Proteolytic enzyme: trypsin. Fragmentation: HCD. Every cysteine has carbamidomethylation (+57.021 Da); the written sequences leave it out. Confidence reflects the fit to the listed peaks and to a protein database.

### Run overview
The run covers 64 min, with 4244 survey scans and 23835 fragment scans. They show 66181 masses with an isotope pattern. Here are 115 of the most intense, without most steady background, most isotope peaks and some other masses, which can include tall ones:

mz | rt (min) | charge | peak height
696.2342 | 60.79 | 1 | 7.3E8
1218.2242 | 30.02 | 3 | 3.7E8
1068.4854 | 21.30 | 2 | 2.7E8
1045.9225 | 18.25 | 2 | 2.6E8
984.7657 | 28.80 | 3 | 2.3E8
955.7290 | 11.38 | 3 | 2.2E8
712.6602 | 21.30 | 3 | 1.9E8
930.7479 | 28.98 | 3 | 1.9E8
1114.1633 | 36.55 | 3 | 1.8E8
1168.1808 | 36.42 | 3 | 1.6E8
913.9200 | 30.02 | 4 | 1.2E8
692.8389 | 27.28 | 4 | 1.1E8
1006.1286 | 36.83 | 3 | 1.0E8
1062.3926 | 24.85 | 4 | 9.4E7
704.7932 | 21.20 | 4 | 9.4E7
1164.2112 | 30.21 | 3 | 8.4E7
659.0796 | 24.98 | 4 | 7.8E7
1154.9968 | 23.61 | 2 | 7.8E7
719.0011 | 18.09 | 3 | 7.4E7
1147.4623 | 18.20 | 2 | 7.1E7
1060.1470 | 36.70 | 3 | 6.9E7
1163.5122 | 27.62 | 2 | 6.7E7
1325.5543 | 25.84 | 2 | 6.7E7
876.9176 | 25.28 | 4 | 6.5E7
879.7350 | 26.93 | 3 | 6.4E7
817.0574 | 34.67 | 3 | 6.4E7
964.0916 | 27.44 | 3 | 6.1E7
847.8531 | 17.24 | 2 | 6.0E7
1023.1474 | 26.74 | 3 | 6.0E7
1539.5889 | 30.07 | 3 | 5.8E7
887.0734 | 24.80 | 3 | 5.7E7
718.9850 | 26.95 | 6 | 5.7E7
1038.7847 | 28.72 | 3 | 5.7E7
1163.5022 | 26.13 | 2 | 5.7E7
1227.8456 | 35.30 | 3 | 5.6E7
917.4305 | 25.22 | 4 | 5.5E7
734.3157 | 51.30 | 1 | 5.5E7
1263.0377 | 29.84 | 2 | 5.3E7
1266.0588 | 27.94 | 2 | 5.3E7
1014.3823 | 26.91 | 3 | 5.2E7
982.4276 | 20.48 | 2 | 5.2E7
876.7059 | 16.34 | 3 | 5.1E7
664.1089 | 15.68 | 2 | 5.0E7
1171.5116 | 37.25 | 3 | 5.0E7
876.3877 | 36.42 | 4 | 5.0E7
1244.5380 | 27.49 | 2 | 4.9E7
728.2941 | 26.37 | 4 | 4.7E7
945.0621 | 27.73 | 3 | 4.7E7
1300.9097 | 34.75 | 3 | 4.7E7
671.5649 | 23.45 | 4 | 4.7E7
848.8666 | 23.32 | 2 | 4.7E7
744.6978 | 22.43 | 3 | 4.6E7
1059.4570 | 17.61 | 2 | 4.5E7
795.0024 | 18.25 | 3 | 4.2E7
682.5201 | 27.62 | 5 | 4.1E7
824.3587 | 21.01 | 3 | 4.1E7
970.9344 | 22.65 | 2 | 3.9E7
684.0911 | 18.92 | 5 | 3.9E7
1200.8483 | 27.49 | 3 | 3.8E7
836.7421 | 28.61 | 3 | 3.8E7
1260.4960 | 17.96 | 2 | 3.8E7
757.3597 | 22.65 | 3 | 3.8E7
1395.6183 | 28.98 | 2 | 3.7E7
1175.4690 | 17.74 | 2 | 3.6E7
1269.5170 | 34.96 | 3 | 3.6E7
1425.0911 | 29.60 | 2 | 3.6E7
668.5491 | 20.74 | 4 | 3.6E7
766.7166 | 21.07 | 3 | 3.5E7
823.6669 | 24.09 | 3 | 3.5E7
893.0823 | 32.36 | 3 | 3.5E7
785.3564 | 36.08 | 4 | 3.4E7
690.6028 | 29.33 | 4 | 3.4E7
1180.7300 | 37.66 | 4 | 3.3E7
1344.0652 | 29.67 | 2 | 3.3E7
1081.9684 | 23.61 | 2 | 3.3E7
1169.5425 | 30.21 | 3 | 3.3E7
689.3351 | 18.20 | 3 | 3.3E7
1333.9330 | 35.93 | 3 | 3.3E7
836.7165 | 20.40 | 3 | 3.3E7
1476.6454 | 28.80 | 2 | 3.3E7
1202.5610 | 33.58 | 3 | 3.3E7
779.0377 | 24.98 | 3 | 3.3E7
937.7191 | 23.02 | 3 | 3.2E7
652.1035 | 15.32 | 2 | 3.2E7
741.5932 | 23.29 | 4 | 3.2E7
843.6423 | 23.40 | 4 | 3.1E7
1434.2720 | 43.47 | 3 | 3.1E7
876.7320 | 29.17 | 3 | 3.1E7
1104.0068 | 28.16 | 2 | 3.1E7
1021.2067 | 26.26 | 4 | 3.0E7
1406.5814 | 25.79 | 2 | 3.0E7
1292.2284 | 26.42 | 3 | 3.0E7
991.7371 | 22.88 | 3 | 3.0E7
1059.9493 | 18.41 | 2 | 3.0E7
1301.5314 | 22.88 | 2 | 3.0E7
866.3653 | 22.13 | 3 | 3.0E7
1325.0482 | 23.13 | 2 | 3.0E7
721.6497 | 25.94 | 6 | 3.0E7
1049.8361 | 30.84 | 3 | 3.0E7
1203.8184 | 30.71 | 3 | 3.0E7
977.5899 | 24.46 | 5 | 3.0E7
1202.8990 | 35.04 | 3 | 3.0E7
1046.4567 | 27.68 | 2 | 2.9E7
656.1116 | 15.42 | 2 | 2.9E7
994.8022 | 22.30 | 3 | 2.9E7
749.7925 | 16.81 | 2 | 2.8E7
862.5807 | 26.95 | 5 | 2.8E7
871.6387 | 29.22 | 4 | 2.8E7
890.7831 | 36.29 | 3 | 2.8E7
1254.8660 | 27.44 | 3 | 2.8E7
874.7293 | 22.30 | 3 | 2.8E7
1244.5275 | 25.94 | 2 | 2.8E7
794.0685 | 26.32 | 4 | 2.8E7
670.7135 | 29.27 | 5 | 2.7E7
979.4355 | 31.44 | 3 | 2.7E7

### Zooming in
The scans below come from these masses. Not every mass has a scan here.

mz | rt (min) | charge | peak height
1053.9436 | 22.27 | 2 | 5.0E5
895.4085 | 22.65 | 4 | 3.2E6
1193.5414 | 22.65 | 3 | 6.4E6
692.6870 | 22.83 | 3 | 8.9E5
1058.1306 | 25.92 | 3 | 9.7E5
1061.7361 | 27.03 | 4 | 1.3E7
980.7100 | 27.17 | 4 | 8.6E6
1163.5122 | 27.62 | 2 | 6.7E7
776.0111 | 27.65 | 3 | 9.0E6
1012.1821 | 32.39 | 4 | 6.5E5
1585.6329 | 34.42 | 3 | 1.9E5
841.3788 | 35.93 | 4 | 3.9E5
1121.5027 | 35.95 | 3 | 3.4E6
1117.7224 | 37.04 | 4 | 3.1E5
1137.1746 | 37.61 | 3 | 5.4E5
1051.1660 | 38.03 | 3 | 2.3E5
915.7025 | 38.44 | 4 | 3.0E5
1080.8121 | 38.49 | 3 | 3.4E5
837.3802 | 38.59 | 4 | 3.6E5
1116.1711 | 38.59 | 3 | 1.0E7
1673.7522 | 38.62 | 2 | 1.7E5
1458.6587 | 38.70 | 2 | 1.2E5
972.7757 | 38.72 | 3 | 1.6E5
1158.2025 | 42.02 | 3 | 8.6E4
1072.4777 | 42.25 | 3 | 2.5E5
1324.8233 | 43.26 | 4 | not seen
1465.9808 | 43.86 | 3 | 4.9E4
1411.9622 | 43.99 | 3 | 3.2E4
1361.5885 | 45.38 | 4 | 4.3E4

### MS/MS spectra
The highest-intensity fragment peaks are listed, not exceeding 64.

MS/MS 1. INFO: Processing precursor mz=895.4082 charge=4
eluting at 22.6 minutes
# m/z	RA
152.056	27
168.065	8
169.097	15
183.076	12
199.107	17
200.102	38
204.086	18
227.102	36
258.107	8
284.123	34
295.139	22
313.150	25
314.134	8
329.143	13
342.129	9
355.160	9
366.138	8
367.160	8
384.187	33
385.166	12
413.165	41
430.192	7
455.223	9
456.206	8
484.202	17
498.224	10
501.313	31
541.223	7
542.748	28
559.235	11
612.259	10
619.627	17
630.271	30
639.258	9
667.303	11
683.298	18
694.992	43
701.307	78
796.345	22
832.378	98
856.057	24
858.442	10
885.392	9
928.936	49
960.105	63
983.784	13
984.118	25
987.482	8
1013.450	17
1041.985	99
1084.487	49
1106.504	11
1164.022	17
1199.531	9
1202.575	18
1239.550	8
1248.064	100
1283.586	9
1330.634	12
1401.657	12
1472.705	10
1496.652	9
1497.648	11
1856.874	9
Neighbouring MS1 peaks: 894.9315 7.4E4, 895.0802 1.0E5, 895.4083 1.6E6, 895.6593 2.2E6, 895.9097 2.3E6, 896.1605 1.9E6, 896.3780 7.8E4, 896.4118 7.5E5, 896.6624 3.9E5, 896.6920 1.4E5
Interpreted peaks:
- 169.097: internal AP
- 183.076: b2-17
- 199.107: internal EP-28
- 200.102: b2
- 227.102: internal EP
- 258.107: internal QE
- 284.123: internal PAD
- 295.139: internal PSQ-18
- 313.150: internal PSQ
- 314.134: internal PES
- 329.143: b3
- 342.129: internal DEP
- 355.160: internal APAD
- 384.187: internal APSQ
- 413.165: b4-17
- 430.192: b4
- 456.206: internal PESAA
- 501.313: y4
- 541.223: b5-18
- 559.235: b5
- 612.259: b6-18
- 619.627: y17(3+)
- 630.271: b6
- 639.258: internal PADEPE
- 683.298: b7-18
- 694.992: y19(3+)
- 701.307: b7
- 832.378: y23(3+)
- 856.057: y24(3+)
- 858.442: y7
- 885.392: b9
- 928.936: y17(2+)
- 960.105: y27(3+)
- 983.784: y28(3+)
- 984.118: y28(3+) iso1
- 987.482: y8
- 1013.450: b10
- 1041.985: y19(2+)
- 1084.487: b11
- 1106.504: y20(2+)
- 1164.022: y21(2+)
- 1199.531: y22(2+)
- 1202.575: y10
- 1239.550: y23-17(2+)
- 1248.064: y23(2+)
- 1283.586: y24(2+)
- 1330.634: y11
- 1401.657: y12
- 1472.705: y13
- 1496.652: b15
- 1497.648: b15 iso1
- 1856.874: y17
Ranking:
1) AQETEAAPSQAPADEPEPESAAAQSQENQDTRPK	confident

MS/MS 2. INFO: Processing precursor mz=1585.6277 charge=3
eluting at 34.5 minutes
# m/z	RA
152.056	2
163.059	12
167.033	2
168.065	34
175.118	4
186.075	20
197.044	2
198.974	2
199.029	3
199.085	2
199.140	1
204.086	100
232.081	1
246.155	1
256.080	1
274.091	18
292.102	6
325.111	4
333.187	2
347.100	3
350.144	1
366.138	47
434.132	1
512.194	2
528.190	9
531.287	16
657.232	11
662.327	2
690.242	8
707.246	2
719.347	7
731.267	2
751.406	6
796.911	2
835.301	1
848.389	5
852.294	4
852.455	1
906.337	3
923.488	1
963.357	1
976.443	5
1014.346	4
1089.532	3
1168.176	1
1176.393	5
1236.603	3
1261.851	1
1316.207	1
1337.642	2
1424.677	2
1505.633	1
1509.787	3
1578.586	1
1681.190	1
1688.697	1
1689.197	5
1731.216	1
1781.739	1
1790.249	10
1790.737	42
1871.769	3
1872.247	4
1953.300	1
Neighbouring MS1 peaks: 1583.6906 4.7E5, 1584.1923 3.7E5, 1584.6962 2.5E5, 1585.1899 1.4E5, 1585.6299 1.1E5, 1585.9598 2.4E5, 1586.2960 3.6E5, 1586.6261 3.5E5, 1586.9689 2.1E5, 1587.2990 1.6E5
Interpreted peaks: none made
Ranking: unidentified

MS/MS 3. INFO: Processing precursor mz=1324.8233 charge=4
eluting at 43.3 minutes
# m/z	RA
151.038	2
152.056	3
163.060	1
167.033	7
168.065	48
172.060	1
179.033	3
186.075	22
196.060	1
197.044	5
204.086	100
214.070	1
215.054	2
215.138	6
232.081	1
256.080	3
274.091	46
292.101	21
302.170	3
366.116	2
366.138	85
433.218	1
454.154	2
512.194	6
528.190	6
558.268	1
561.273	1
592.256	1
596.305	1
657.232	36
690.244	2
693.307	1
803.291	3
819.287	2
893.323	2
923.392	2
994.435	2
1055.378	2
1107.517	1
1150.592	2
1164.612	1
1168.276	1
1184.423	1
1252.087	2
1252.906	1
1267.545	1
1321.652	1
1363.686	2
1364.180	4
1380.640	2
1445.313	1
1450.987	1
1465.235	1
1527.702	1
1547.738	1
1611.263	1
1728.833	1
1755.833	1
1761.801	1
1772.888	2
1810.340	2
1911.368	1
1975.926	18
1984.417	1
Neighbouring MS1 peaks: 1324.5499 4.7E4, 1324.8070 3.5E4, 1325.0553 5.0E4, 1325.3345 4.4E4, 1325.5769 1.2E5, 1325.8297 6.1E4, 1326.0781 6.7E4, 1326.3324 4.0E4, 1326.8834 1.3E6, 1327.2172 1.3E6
Interpreted peaks:
- 168.065: HexNAc-2H2O
- 186.075: HexNAc-H2O
- 204.086: HexNAc
- 215.138: internal TI
- 274.091: NeuAc-H2O
- 292.101: NeuAc
- 366.138: HexHexNAc
- 528.190: Hex2HexNAc
- 592.256: y5
- 657.232: HexHexNAcNeuAc
- 693.307: y6
- 923.392: y8
- 994.435: y9
- 1107.517: y10
- 1321.652: y12
- 1363.686: Y1(2+)
- 1364.180: Y1(2+) iso1
- 1465.235: Y2(2+)
Ranking:
1) ADDKFVNVTIVTILAETTSDNEK carrying about 2773 Da of N-glycan of unsettled composition	fairly confident

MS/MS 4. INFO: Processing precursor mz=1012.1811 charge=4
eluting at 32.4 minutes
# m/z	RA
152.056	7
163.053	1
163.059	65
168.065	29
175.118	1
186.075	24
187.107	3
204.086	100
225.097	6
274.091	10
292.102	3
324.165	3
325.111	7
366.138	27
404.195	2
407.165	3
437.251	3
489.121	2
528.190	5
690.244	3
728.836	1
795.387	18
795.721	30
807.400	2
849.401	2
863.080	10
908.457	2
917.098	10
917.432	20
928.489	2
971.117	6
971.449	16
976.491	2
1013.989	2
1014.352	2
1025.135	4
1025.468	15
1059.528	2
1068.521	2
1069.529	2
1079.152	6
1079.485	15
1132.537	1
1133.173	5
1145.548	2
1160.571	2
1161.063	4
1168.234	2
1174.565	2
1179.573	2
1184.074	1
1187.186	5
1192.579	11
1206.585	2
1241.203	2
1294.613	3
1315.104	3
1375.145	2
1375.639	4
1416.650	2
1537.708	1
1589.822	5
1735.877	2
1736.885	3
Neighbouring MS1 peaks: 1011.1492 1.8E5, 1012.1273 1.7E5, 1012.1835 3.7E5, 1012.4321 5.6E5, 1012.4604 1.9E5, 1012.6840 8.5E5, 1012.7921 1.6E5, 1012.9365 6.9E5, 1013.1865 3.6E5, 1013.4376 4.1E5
Interpreted peaks:
- 168.065: HexNAc-2H2O
- 186.075: HexNAc-H2O
- 187.107: internal SV
- 204.086: HexNAc
- 225.097: b2
- 324.165: b3
- 366.138: HexHexNAc
- 437.251: b4
- 528.190: Hex2HexNAc
- 795.387: Y1(3+)
- 795.721: Y1(3+) iso1
- 863.080: Y2(3+)
- 917.098: Y3(3+)
- 917.432: Y3(3+) iso1
- 971.117: Y4(3+)
- 971.449: Y4(3+) iso1
- 976.491: y8
- 1013.989: y17-17(2+)
- 1025.135: Y5(3+)
- 1025.468: Y5(3+) iso1
- 1068.521: b9
- 1069.529: b9 iso1
- 1192.579: Y1(2+)
- 1375.145: Y3(2+)
- 1375.639: Y3(2+) iso1
Ranking:
1) HSVLWNAM[+15.9949]IHPLCNMTLK carrying about 1865 Da of N-glycan of unsettled composition	fairly confident

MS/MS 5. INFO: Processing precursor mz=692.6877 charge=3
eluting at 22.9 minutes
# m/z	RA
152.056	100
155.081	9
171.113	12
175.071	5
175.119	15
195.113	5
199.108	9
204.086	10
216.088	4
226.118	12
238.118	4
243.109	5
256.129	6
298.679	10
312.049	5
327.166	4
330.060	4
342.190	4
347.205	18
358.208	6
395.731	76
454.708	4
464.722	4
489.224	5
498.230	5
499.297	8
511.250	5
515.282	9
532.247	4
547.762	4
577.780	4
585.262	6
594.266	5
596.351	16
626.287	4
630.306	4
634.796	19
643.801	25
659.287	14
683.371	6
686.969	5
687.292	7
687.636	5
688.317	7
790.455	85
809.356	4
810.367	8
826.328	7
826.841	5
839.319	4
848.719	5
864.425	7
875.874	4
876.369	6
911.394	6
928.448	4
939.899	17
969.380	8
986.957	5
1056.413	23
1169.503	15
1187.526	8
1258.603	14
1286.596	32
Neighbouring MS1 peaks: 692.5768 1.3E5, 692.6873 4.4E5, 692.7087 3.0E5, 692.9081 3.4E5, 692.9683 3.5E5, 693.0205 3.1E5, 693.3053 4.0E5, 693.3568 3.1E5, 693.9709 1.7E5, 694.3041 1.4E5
Interpreted peaks:
- 171.113: internal AV
- 175.071: b2
- 175.119: y1
- 195.113: internal PP
- 298.679: y6(2+)
- 347.205: y7(2+)
- 395.731: y8(2+)
- 499.297: y5
- 585.262: b12-18(2+)
- 594.266: b12(2+)
- 596.351: y6
- 634.796: b13-18(2+)
- 643.801: b13(2+)
- 790.455: y8
- 864.425: b18-18(2+)
- 1187.526: b12
- 1258.603: a13
- 1286.596: b13
Ranking:
1) SSPSNRPSGETSVPPPPAVGR	fairly confident

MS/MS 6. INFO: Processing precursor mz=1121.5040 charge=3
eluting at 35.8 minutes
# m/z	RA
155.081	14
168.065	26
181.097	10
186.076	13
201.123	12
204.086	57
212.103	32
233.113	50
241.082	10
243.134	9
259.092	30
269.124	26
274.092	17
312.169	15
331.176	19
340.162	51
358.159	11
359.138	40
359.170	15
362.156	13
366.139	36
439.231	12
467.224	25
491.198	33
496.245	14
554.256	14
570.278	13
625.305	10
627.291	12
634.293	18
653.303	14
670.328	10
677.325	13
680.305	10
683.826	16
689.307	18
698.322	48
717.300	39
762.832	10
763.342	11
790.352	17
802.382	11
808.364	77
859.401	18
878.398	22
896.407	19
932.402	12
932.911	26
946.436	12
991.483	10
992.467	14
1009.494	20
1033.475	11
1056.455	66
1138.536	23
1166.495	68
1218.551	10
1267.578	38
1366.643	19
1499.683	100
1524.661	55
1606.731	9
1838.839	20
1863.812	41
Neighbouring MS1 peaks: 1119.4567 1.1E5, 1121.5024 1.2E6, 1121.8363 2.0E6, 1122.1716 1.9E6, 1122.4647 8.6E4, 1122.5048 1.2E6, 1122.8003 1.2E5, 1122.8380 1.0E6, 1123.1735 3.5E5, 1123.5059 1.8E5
Interpreted peaks:
- 212.103: internal PGG
- 233.113: y2
- 269.124: internal PGGG
- 340.162: internal PGGGA
- 358.159: internal EEV
- 359.138: internal PGGM[+15.9949]
- 359.170: internal PGGF
- 362.156: y3
- 467.224: internal PPSGGA
- 491.198: y4
- 570.278: internal PTIEE
- 677.325: b7
- 790.352: b8-18
- 802.382: y7
- 808.364: b8
- 859.401: y8
- 946.436: y9
- 1033.475: y10
- 1166.495: b12
- 1218.551: y13
- 1499.683: y16
- 1524.661: b16
- 1838.839: y21
- 1863.812: b21
Ranking:
1) LYQSAGGMPGGM[+15.9949]PGGFPGGGAPPSGGASSGPTIEEVD	fairly confident

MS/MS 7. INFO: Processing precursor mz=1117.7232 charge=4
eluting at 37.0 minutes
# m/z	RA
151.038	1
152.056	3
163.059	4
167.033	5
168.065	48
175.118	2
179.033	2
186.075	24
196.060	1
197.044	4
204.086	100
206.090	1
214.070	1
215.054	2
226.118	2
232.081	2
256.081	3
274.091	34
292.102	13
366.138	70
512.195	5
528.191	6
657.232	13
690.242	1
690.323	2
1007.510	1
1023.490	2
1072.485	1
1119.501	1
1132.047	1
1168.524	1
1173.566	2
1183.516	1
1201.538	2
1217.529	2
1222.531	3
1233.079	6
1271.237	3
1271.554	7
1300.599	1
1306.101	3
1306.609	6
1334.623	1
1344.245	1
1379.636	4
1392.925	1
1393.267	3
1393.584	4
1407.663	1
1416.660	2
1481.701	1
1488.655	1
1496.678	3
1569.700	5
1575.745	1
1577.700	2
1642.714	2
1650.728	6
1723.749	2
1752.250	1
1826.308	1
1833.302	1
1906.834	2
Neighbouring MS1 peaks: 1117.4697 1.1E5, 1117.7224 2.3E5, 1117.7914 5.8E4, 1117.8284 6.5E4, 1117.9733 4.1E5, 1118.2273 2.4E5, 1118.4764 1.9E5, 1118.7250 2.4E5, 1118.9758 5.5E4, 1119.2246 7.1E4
Interpreted peaks:
- 168.065: HexNAc-2H2O
- 175.118: y1
- 186.075: HexNAc-H2O
- 204.086: HexNAc
- 274.091: NeuAc-H2O
- 292.102: NeuAc
- 366.138: HexHexNAc
- 512.195: HexHexNAcFuc
- 528.191: Hex2HexNAc
- 657.232: HexHexNAcNeuAc
- 690.242: y5-18
- 1072.485: y8
- 1173.566: b11-17
- 1183.516: y9-18
- 1201.538: y9
- 1233.079: Y1(2+)
- 1300.599: y10
- 1306.101: Y1+Fuc(2+)
- 1306.609: Y1+Fuc(2+) iso1
- 1334.623: Y2(2+)
- 1407.663: Y2+Fuc(2+)
- 1496.678: Y4(2+)
- 1577.700: Y5(2+)
Ranking:
1) TNSTFVQALVEHVKEECDR, glycosylated (about 2206 Da of glycan, composition uncertain)	fairly confident

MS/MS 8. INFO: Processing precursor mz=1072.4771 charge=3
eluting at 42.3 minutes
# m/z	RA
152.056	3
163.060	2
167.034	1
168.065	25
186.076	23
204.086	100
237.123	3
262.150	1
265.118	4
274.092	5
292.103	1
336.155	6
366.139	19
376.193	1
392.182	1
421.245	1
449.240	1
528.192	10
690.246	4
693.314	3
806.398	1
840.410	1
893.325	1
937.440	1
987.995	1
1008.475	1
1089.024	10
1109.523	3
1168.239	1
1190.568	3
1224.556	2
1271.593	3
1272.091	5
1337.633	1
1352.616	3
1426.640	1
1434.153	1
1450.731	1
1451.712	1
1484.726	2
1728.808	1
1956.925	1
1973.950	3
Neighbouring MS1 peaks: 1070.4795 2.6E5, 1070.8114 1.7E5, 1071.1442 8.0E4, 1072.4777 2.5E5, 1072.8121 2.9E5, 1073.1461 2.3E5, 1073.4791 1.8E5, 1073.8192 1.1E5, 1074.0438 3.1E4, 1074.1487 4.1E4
Interpreted peaks:
- 168.065: HexNAc-2H2O
- 186.076: HexNAc-H2O
- 204.086: HexNAc
- 237.123: a2
- 262.150: y2
- 265.118: b2
- 336.155: b3
- 366.139: HexHexNAc
- 376.193: y3
- 392.182: internal IYD
- 421.245: a4
- 449.240: b4
- 528.192: Hex2HexNAc
- 840.410: b7
- 1089.024: Y1(2+)
- 1190.568: Y2(2+)
- 1271.593: Y3(2+)
- 1272.091: Y3(2+) iso1
- 1352.616: Y4(2+)
- 1484.726: b13
- 1973.950: Y0
Ranking:
1) TYAIYDLLDTAMINNSR carrying about 1241 Da of N-glycan of unsettled composition	fairly confident

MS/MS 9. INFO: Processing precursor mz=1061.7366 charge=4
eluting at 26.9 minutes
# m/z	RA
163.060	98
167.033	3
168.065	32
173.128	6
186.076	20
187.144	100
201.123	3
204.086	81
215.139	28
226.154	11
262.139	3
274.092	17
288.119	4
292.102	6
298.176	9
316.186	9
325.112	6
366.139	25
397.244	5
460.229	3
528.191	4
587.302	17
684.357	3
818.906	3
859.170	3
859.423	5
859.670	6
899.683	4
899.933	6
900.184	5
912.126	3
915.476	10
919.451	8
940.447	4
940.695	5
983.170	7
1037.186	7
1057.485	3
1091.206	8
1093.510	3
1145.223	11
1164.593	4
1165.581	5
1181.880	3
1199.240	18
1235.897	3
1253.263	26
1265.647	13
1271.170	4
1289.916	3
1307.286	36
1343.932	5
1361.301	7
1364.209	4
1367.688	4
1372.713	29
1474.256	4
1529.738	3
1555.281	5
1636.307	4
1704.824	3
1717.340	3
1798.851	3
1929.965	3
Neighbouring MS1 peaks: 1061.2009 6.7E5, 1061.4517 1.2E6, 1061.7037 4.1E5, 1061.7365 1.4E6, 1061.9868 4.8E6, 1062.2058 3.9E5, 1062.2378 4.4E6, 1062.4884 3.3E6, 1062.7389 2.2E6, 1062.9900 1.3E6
Interpreted peaks: none made
Ranking: unknown

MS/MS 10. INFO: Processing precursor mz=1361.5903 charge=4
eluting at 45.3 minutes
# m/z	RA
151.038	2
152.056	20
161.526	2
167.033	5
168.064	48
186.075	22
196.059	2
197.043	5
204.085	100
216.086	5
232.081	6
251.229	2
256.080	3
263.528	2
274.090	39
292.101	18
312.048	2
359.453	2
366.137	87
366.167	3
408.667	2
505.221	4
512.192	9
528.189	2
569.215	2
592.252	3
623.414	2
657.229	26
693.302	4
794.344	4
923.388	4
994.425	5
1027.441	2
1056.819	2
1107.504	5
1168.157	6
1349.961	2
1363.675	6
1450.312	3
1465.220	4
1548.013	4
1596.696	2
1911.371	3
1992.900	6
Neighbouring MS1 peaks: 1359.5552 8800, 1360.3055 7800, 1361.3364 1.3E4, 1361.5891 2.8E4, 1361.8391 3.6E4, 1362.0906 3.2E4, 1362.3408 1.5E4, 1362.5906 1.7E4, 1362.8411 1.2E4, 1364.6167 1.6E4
Interpreted peaks:
- 168.064: HexNAc-2H2O
- 186.075: HexNAc-H2O
- 204.085: HexNAc
- 274.090: NeuAc-H2O
- 292.101: NeuAc
- 366.137: HexHexNAc
- 505.221: y4
- 512.192: HexHexNAcFuc
- 528.189: Hex2HexNAc
- 592.252: y5
- 657.229: HexHexNAcNeuAc
- 693.302: y6
- 794.344: y7
- 923.388: y8
- 994.425: y9
- 1107.504: y10
- 1363.675: Y1(2+)
- 1465.220: Y2(2+)
Ranking:
1) ADDKFVN[+2919.0419]VTIVTILAETTSDNEK with an M+1 precursor	fairly confident

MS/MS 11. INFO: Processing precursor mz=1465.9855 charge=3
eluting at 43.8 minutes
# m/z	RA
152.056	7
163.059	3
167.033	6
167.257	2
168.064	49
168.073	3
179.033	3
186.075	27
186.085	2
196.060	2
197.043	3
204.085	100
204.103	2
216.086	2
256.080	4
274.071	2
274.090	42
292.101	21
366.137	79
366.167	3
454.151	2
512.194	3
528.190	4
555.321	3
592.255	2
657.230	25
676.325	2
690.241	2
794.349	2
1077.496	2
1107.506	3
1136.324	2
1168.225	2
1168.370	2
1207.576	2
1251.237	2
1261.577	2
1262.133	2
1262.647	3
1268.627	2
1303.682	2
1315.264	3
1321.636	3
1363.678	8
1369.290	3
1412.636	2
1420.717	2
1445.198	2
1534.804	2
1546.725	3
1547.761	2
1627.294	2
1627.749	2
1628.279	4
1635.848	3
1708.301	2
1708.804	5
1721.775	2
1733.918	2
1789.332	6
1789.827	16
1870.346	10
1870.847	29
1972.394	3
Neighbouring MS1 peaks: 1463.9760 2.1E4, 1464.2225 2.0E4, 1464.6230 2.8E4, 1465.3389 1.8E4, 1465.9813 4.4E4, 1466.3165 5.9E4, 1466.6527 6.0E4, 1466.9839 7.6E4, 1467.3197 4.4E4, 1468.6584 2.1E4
Interpreted peaks:
- 168.064: HexNAc-2H2O
- 186.075: HexNAc-H2O
- 204.085: HexNAc
- 274.090: NeuAc-H2O
- 292.101: NeuAc
- 366.137: HexHexNAc
- 528.190: Hex2HexNAc
- 592.255: y5
- 657.230: HexHexNAcNeuAc
- 676.325: b6
- 794.349: y7
- 1107.506: y10
- 1262.133: Y0(2+)
- 1303.682: b12
- 1321.636: y12
- 1363.678: Y1(2+)
- 1420.717: y13
- 1627.294: Y4(2+)
- 1708.301: Y5(2+)
- 1708.804: Y5(2+) iso1
- 1733.918: y16
Ranking:
1) ADDKFVNVTIVTILAETTSDNEK plus an N-glycan near 1873 Da; its composition is open	fairly confident

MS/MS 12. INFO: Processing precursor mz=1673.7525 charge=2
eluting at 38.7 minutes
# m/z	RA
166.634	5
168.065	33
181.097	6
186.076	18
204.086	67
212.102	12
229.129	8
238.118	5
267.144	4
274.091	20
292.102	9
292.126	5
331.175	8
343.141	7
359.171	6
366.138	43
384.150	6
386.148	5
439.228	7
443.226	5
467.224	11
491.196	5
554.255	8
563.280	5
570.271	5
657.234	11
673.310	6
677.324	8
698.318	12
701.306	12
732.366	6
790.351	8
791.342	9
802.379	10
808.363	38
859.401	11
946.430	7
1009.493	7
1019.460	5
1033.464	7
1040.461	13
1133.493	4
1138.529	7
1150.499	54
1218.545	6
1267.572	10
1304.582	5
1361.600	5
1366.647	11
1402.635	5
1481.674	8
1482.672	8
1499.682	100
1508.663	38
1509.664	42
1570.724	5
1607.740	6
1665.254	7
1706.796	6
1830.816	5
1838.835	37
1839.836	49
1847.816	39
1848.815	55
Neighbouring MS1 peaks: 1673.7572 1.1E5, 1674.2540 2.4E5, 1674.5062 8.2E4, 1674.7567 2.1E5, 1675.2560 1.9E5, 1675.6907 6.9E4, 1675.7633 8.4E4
Relative to scan 6, this peptide measures about 16.00 Da lighter. Shared peaks include scan 6's y4, y7, y8, y9, y10, y13, y16 and y21. Moved by the same mass: that scan's b12 to 1150.499, b16 to 1508.663, b21 to 1847.816.
Interpreted peaks:
- 212.102: internal PGG
- 292.126: internal YQ
- 343.141: internal GGMP
- 359.171: internal PGGF
- 467.224: internal PPSGGA
- 491.196: y4
- 563.280: b5
- 570.271: internal PTIEE
- 677.324: b7
- 790.351: b8-18
- 791.342: b8-17
- 802.379: y7
- 808.363: b8
- 859.401: y8
- 946.430: y9
- 1019.460: b11
- 1033.464: y10
- 1150.499: b12
- 1218.545: y13
- 1304.582: b14
- 1361.600: b15
- 1402.635: y15
- 1481.674: y16-18
- 1482.672: y16-18 iso1
- 1499.682: y16
- 1508.663: b16
- 1509.664: b16 iso1
- 1570.724: y17
- 1838.835: y21
- 1839.836: y21 iso1
- 1847.816: b21
- 1848.815: b21 iso1
Ranking:
1) LYQSAGGMPGGMPGGFPGGGAPPSGGASSGPTIEEVD	fairly confident

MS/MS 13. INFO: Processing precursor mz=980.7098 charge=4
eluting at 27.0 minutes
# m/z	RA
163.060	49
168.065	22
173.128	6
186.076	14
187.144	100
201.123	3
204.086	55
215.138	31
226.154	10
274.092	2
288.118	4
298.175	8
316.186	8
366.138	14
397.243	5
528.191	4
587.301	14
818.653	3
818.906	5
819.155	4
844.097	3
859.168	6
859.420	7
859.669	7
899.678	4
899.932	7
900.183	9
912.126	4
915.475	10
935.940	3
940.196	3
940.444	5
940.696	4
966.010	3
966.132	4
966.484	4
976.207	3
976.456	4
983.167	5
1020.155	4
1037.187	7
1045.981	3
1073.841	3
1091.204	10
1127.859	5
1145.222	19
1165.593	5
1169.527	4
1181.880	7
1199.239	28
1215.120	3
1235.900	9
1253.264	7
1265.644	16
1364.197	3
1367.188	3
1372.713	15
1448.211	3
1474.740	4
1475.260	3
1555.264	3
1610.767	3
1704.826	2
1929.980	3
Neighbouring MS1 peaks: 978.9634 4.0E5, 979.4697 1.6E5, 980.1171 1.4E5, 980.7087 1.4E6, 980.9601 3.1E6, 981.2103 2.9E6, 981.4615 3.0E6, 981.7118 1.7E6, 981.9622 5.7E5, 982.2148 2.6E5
Interpreted peaks: none made
Ranking: none found

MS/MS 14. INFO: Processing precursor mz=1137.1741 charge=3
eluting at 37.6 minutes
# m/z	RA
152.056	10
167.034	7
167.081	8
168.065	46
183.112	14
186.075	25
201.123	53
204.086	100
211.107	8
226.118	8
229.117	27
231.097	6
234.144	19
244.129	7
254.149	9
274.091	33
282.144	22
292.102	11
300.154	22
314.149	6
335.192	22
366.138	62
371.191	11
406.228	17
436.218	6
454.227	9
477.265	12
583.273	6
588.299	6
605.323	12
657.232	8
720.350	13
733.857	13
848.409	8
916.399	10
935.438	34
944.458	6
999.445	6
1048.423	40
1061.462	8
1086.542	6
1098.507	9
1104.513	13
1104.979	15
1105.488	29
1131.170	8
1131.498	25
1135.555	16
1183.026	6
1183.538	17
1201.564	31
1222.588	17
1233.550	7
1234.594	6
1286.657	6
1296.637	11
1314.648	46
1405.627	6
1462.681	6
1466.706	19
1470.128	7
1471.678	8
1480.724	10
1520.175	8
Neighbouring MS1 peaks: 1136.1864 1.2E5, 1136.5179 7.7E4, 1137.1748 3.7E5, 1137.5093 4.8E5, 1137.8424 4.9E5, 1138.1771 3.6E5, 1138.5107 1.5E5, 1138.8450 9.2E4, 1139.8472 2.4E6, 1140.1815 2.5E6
Interpreted peaks:
- 201.123: a2
- 211.107: b2-18
- 226.118: internal AAT-18
- 229.117: b2
- 231.097: internal TE
- 234.144: y2
- 244.129: internal AAT
- 282.144: b3-18
- 300.154: b3
- 335.192: y3
- 371.191: b4
- 406.228: y4
- 454.227: b5-18
- 477.265: y5
- 583.273: b6-18
- 588.299: y6-17
- 605.323: y6
- 720.350: y7
- 733.857: y14(2+)
- 848.409: y8
- 916.399: y17(2+)
- 935.438: y9
- 999.445: y19-98(2+)
- 1048.423: y19(2+)
- 1104.513: precursor-98(3+)
- 1104.979: y20(2+)
- 1105.488: y20(2+) iso1
- 1131.170: precursor-18(3+)
- 1131.498: precursor-17(3+)
- 1135.555: y11
- 1183.026: y21(2+)
- 1201.564: b11
- 1222.588: y12
- 1233.550: y22(2+)
- 1286.657: a12
- 1296.637: b12-18
- 1314.648: b12
- 1466.706: y14
- 1480.724: b14-98
Ranking:
1) EVAATEEDVTRLPS[+79.9663]PTS[+79.9663]PFSSLSQDQAATSK	fairly confident
2) EVAATEEDVTRLPS[+79.9663]PT[+79.9663]SPFSSLSQDQAATSK	doubtful

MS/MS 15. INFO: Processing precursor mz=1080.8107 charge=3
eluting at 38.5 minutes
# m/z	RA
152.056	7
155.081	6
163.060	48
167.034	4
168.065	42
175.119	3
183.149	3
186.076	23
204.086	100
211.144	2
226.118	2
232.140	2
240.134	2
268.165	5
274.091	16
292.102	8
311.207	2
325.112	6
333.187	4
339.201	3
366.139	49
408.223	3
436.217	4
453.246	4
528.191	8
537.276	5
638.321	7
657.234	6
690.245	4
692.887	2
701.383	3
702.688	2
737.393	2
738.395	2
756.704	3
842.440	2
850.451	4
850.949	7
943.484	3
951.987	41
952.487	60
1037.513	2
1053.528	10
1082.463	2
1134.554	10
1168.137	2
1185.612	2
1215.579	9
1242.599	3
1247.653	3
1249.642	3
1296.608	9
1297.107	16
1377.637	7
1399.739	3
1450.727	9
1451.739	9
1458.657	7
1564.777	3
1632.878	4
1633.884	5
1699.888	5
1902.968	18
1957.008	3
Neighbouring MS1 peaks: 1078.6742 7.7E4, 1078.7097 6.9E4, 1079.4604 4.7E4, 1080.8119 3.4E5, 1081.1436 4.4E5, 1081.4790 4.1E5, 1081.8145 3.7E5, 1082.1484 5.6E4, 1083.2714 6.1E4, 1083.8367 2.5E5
Interpreted peaks:
- 155.081: b2
- 168.065: HexNAc-2H2O
- 175.119: y1
- 183.149: internal PL-28
- 186.076: HexNAc-H2O
- 204.086: HexNAc
- 211.144: internal PL
- 232.140: y2
- 268.165: b3
- 311.207: a4
- 333.187: y3
- 339.201: b4
- 366.139: HexHexNAc
- 436.217: b5-17
- 453.246: b5
- 528.191: Hex2HexNAc
- 537.276: y5
- 638.321: y6
- 702.688: Y2(3+)
- 737.393: y7
- 756.704: Y3(3+)
- 850.451: Y0(2+)
- 850.949: Y0(2+) iso1
- 951.987: Y1(2+)
- 952.487: Y1(2+) iso1
- 1037.513: y9
- 1053.528: Y2(2+)
- 1134.554: Y3(2+)
- 1215.579: Y4(2+)
- 1247.653: y11
- 1296.608: Y5(2+)
- 1297.107: Y5(2+) iso1
- 1451.739: b14-17
- 1699.888: Y0
- 1902.968: Y1
Ranking:
1) GPLANPIWNVTGFTGR carrying about 1541 Da of N-glycan of unsettled composition	fairly confident

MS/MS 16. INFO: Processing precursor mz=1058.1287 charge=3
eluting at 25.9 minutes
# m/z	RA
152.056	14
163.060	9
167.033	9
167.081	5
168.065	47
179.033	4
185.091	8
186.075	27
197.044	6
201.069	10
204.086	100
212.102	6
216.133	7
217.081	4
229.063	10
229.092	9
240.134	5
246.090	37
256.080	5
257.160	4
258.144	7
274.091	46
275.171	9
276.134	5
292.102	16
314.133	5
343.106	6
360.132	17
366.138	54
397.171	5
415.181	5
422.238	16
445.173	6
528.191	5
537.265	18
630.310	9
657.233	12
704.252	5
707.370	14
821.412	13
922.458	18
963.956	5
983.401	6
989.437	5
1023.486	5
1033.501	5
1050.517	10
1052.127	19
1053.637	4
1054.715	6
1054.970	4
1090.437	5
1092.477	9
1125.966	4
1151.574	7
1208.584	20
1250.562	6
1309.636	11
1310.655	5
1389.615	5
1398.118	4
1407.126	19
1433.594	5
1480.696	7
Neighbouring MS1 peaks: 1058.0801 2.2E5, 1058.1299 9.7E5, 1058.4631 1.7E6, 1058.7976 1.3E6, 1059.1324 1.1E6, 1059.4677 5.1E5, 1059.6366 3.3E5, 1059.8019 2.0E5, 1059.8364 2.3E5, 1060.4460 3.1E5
Interpreted peaks:
- 229.063: b2-17
- 246.090: b2
- 257.160: y2-18
- 258.144: y2-17
- 275.171: y2
- 314.133: internal PSE
- 343.106: b3-17
- 360.132: b3
- 415.181: internal PSET
- 422.238: y3
- 445.173: internal PSME
- 537.265: y4
- 630.310: internal PSETSK
- 707.370: y6
- 821.412: y7
- 922.458: y8
- 989.437: b9
- 1050.517: y9
- 1052.127: precursor-18(3+)
- 1092.477: y21(2+)
- 1125.966: b22(2+)
- 1151.574: y10
- 1208.584: y11
- 1250.562: y24(2+)
- 1309.636: y12
- 1398.118: y27-18(2+)
- 1407.126: y27(2+)
- 1433.594: b13
- 1480.696: y14
Ranking:
1) MNNPSETSKPSMESGDGNTGTQTNGLDFQK	confident

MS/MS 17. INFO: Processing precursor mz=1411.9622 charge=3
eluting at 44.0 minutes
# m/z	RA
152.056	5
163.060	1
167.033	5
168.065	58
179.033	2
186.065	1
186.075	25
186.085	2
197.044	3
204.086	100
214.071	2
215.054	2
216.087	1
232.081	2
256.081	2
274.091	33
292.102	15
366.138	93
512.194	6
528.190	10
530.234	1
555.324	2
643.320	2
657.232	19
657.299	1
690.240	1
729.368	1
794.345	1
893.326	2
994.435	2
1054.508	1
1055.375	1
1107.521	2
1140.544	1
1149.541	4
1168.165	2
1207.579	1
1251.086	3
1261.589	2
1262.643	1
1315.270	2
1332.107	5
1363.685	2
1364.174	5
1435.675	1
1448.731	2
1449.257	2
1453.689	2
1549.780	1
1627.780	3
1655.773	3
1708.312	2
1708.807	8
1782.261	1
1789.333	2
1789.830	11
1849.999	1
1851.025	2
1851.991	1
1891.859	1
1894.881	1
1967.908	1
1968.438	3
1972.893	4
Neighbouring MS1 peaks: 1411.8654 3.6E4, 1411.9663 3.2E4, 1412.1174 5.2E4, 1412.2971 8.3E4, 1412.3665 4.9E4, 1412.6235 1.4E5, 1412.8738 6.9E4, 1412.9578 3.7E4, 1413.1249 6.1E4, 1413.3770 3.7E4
Interpreted peaks: none made
Ranking: none found

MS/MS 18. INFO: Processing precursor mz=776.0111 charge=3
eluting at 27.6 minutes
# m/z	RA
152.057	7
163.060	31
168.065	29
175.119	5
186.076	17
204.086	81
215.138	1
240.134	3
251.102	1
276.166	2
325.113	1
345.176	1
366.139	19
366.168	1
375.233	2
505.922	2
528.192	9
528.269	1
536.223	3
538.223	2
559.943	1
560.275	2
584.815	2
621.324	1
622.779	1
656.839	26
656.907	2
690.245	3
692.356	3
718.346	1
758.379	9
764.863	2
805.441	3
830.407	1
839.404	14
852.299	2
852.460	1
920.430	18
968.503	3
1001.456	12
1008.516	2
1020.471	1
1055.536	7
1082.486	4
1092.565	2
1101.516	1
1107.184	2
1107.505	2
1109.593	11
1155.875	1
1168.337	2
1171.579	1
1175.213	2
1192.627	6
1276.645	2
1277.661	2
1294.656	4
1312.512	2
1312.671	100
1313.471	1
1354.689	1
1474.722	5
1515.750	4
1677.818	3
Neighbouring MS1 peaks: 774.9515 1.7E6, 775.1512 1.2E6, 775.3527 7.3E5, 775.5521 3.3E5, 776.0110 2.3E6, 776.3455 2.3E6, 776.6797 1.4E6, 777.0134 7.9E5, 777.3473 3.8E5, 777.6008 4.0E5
Interpreted peaks:
- 168.065: HexNAc-2H2O
- 175.119: y1
- 186.076: HexNAc-H2O
- 204.086: HexNAc
- 240.134: b3-18
- 251.102: internal SY
- 276.166: y2
- 345.176: b4
- 366.139: HexHexNAc
- 375.233: y3
- 505.922: Y2(3+)
- 528.192: Hex2HexNAc
- 559.943: Y3(3+)
- 560.275: Y3(3+) iso1
- 621.324: b6
- 656.839: Y1(2+)
- 718.346: b7-17
- 758.379: Y2(2+)
- 839.404: Y3(2+)
- 852.460: y7
- 920.430: Y4(2+)
- 1001.456: Y5(2+)
- 1109.593: Y0
- 1312.671: Y1
- 1515.750: Y2
- 1677.818: Y3
Ranking:
1) GSLSYLN[+1216.4229]VTR	fairly confident

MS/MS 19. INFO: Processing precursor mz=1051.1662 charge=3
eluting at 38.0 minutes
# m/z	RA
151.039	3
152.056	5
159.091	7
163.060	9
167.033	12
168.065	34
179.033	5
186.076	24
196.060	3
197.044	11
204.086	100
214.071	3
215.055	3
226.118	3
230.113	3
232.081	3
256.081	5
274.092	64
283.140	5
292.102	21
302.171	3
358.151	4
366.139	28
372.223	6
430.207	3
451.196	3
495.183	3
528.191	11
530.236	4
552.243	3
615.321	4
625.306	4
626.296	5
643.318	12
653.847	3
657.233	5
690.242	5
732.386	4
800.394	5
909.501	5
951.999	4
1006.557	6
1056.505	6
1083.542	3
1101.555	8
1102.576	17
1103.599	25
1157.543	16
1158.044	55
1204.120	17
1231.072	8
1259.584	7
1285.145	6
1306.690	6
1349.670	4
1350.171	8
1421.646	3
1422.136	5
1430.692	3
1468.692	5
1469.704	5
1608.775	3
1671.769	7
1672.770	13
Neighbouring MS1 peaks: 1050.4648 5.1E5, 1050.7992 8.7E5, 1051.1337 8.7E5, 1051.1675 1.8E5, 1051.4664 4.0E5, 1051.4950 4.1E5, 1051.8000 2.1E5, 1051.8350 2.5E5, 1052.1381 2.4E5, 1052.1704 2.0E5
Interpreted peaks: none made
Ranking: not identified

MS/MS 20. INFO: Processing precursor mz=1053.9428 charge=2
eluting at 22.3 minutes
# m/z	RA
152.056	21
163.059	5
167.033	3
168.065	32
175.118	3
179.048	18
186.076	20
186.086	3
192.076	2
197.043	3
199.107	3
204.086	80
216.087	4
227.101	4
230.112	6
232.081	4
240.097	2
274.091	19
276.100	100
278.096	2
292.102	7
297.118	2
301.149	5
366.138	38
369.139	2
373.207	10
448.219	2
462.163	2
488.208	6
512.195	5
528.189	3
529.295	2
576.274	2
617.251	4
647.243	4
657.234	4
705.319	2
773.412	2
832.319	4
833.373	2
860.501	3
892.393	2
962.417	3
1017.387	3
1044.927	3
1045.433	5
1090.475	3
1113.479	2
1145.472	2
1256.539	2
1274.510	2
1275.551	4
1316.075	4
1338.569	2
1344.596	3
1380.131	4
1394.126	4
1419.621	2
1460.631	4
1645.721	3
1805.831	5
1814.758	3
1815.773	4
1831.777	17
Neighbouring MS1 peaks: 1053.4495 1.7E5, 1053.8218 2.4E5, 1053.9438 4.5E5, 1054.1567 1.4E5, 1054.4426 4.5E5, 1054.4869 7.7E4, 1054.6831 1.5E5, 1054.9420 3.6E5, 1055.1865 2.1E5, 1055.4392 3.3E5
Interpreted peaks:
- 179.048: y1
- 230.112: b2
- 276.100: y2
- 301.149: b3
- 448.219: b4
- 462.163: y4
- 576.274: b5
- 647.243: y6
- 705.319: b6
- 832.319: y8
- 833.373: b7
- 962.417: b8
- 1044.927: precursor-18(2+)
- 1045.433: precursor-17(2+)
- 1090.475: b9
- 1145.472: y11
- 1274.510: y12
- 1275.551: b11
- 1460.631: b13
- 1645.721: b15
- 1814.758: b17-17
- 1815.773: b17-17 iso1
- 1831.777: b17
Ranking:
1) TQAFQEQEQGQGQGQGEPC	confident

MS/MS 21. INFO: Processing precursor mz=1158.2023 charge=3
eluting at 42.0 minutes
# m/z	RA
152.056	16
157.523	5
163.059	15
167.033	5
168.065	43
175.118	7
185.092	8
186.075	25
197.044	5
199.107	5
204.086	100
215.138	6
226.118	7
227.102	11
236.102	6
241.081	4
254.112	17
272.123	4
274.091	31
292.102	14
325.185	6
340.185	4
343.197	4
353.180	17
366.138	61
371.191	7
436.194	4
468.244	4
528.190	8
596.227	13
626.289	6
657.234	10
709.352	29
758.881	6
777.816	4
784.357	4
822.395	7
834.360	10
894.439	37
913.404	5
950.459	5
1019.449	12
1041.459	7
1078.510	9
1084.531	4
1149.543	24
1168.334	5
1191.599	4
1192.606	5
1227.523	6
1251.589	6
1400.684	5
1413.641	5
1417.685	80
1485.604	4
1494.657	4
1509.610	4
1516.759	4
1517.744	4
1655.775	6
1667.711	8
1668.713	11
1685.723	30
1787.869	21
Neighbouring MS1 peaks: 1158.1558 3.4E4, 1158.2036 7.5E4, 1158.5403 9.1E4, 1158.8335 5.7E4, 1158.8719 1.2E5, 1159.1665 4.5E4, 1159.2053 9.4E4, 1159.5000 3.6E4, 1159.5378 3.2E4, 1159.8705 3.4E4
Interpreted peaks:
- 175.118: y1
- 254.112: internal PSS-18
- 272.123: internal PSS
- 340.185: internal PEL
- 353.180: internal ELQ-18
- 371.191: internal ELQ
- 436.194: y3
- 468.244: internal PELQ
- 596.227: y4
- 626.289: internal PQGSQQ
- 709.352: y11(2+)
- 758.881: y12(2+)
- 784.357: b8
- 822.395: y6
- 894.439: y15(2+)
- 913.404: b9
- 950.459: y7
- 1041.459: b10
- 1078.510: y8
- 1191.599: y9
- 1192.606: y9 iso1
- 1227.523: b12
- 1417.685: y11
- 1485.604: b14
- 1516.759: y12
- 1667.711: b16-18
- 1668.713: b16-18 iso1
- 1685.723: b16
- 1787.869: y15
Ranking:
1) SAPQGSQQEQGEEESLPSSVPELQQLLCCTR	confident

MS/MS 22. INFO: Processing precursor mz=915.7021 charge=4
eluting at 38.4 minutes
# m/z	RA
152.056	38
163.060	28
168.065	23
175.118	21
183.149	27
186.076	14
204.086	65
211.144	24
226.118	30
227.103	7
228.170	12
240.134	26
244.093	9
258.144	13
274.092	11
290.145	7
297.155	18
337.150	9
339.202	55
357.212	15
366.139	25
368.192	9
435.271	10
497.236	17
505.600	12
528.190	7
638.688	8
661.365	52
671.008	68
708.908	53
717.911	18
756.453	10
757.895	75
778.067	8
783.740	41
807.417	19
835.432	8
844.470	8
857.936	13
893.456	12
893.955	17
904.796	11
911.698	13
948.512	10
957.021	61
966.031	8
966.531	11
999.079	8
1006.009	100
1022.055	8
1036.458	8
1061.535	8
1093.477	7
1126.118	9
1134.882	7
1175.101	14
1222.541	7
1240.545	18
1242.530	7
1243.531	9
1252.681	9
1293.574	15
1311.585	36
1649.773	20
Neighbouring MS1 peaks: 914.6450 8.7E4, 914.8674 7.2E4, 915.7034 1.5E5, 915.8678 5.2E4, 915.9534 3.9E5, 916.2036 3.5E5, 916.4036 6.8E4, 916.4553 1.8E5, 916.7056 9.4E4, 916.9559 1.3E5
Interpreted peaks:
- 175.118: y1
- 183.149: internal PL-28
- 211.144: internal PL
- 226.118: internal QP
- 227.103: internal EP
- 240.134: b3-18
- 244.093: internal DQ
- 258.144: b3
- 297.155: internal PQA
- 339.202: b4-18
- 357.212: b4
- 368.192: internal PQAA
- 435.271: y3
- 497.236: internal PQAAE
- 505.600: y12(3+)
- 661.365: y5
- 671.008: y17(3+)
- 708.908: y12-98(2+)
- 757.895: y12(2+)
- 783.740: y20(3+)
- 807.417: y21(3+)
- 844.470: y15-98(2+)
- 857.936: y14(2+)
- 893.456: y15(2+)
- 893.955: y15(2+) iso1
- 957.021: y17-98(2+)
- 1006.009: y17(2+)
- 1036.458: b10
- 1093.477: b11
- 1126.118: y20-98(2+)
- 1134.882: y30(3+)
- 1175.101: y20(2+)
- 1222.541: b12-18
- 1240.545: b12
- 1293.574: b13-18
- 1311.585: b13
- 1649.773: b16
Ranking:
1) ASVVDQDSFSGFAPLQPQAAEPPPRPKT[+79.9663]PEIFR	fairly confident

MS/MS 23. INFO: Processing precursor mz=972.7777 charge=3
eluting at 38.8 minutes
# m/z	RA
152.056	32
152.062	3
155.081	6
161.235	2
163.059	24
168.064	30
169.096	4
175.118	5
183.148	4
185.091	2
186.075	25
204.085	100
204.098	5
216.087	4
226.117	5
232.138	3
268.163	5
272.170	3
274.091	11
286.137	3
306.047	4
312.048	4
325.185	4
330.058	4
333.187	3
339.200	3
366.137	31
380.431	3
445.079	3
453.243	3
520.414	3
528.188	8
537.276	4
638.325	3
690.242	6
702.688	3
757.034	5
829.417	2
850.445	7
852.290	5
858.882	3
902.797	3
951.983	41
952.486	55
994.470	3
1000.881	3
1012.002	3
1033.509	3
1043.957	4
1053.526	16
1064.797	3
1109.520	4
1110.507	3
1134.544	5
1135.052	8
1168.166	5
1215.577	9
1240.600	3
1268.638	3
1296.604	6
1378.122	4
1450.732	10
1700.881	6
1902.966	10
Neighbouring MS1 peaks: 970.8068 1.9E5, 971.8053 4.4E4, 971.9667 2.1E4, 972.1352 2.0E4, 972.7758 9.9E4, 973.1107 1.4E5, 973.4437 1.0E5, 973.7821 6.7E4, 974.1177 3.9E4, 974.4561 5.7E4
Interpreted peaks:
- 155.081: b2
- 168.064: HexNAc-2H2O
- 175.118: y1
- 186.075: HexNAc-H2O
- 204.085: HexNAc
- 232.138: y2
- 268.163: b3
- 325.185: internal NPI
- 333.187: y3
- 339.200: b4
- 366.137: HexHexNAc
- 453.243: b5
- 528.188: Hex2HexNAc
- 537.276: y5
- 638.325: y6
- 702.688: Y2(3+)
- 850.445: Y0(2+)
- 951.983: Y1(2+)
- 952.486: Y1(2+) iso1
- 1053.526: Y2(2+)
- 1134.544: Y3(2+)
- 1135.052: Y3(2+) iso1
- 1215.577: Y4(2+)
- 1296.604: Y5(2+)
- 1450.732: b14-18
- 1902.966: Y1
Ranking:
1) GPLANPIWN[+1216.4229]VTGFTGR	fairly confident

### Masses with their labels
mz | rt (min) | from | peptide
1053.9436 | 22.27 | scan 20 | TQAFQEQEQGQGQGQGEPC
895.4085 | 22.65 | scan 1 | AQETEAAPSQAPADEPEPESAAAQSQENQDTRPK
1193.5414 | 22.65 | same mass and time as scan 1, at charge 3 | AQETEAAPSQAPADEPEPESAAAQSQENQDTRPK
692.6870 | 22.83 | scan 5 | SSPSNRPSGETSVPPPPAVGR
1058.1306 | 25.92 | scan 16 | MNNPSETSKPSMESGDGNTGTQTNGLDFQK
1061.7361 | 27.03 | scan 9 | unlabelled
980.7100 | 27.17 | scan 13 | unlabelled
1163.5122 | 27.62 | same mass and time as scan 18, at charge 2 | GSLSYLN[+1216.4229]VTR
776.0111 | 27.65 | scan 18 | GSLSYLN[+1216.4229]VTR
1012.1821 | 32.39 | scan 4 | HSVLWNAM[+15.9949]IHPLCNMTLK, glycosylated (about 1865 Da of glycan, composition uncertain)
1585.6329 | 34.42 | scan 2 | unlabelled
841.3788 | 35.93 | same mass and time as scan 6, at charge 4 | LYQSAGGMPGGM[+15.9949]PGGFPGGGAPPSGGASSGPTIEEVD
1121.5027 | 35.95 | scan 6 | LYQSAGGMPGGM[+15.9949]PGGFPGGGAPPSGGASSGPTIEEVD
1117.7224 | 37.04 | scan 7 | TNSTFVQALVEHVKEECDR with an N-glycan of about 2206 Da, composition not settled
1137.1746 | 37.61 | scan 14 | EVAATEEDVTRLPS[+79.9663]PTS[+79.9663]PFSSLSQDQAATSK (site uncertain)
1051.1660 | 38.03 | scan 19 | unlabelled
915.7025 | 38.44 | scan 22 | ASVVDQDSFSGFAPLQPQAAEPPPRPKT[+79.9663]PEIFR
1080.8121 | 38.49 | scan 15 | GPLANPIWNVTGFTGR, glycosylated (about 1541 Da of glycan, composition uncertain)
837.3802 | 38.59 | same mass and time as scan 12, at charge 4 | LYQSAGGMPGGMPGGFPGGGAPPSGGASSGPTIEEVD
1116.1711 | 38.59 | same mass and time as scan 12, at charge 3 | LYQSAGGMPGGMPGGFPGGGAPPSGGASSGPTIEEVD
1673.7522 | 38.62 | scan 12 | LYQSAGGMPGGMPGGFPGGGAPPSGGASSGPTIEEVD
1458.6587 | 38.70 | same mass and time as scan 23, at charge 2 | GPLANPIWN[+1216.4229]VTGFTGR
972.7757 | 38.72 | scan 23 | GPLANPIWN[+1216.4229]VTGFTGR
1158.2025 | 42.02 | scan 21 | SAPQGSQQEQGEEESLPSSVPELQQLLCCTR
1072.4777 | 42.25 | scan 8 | TYAIYDLLDTAMINNSR carrying about 1241 Da of N-glycan of unsettled composition
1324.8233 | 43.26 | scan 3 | ADDKFVNVTIVTILAETTSDNEK, glycosylated (about 2773 Da of glycan, composition uncertain)
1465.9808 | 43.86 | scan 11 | ADDKFVNVTIVTILAETTSDNEK with an N-glycan of about 1873 Da, composition not settled
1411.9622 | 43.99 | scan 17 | unlabelled
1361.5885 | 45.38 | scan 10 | ADDKFVN[+2919.0419]VTIVTILAETTSDNEK with an M+1 precursor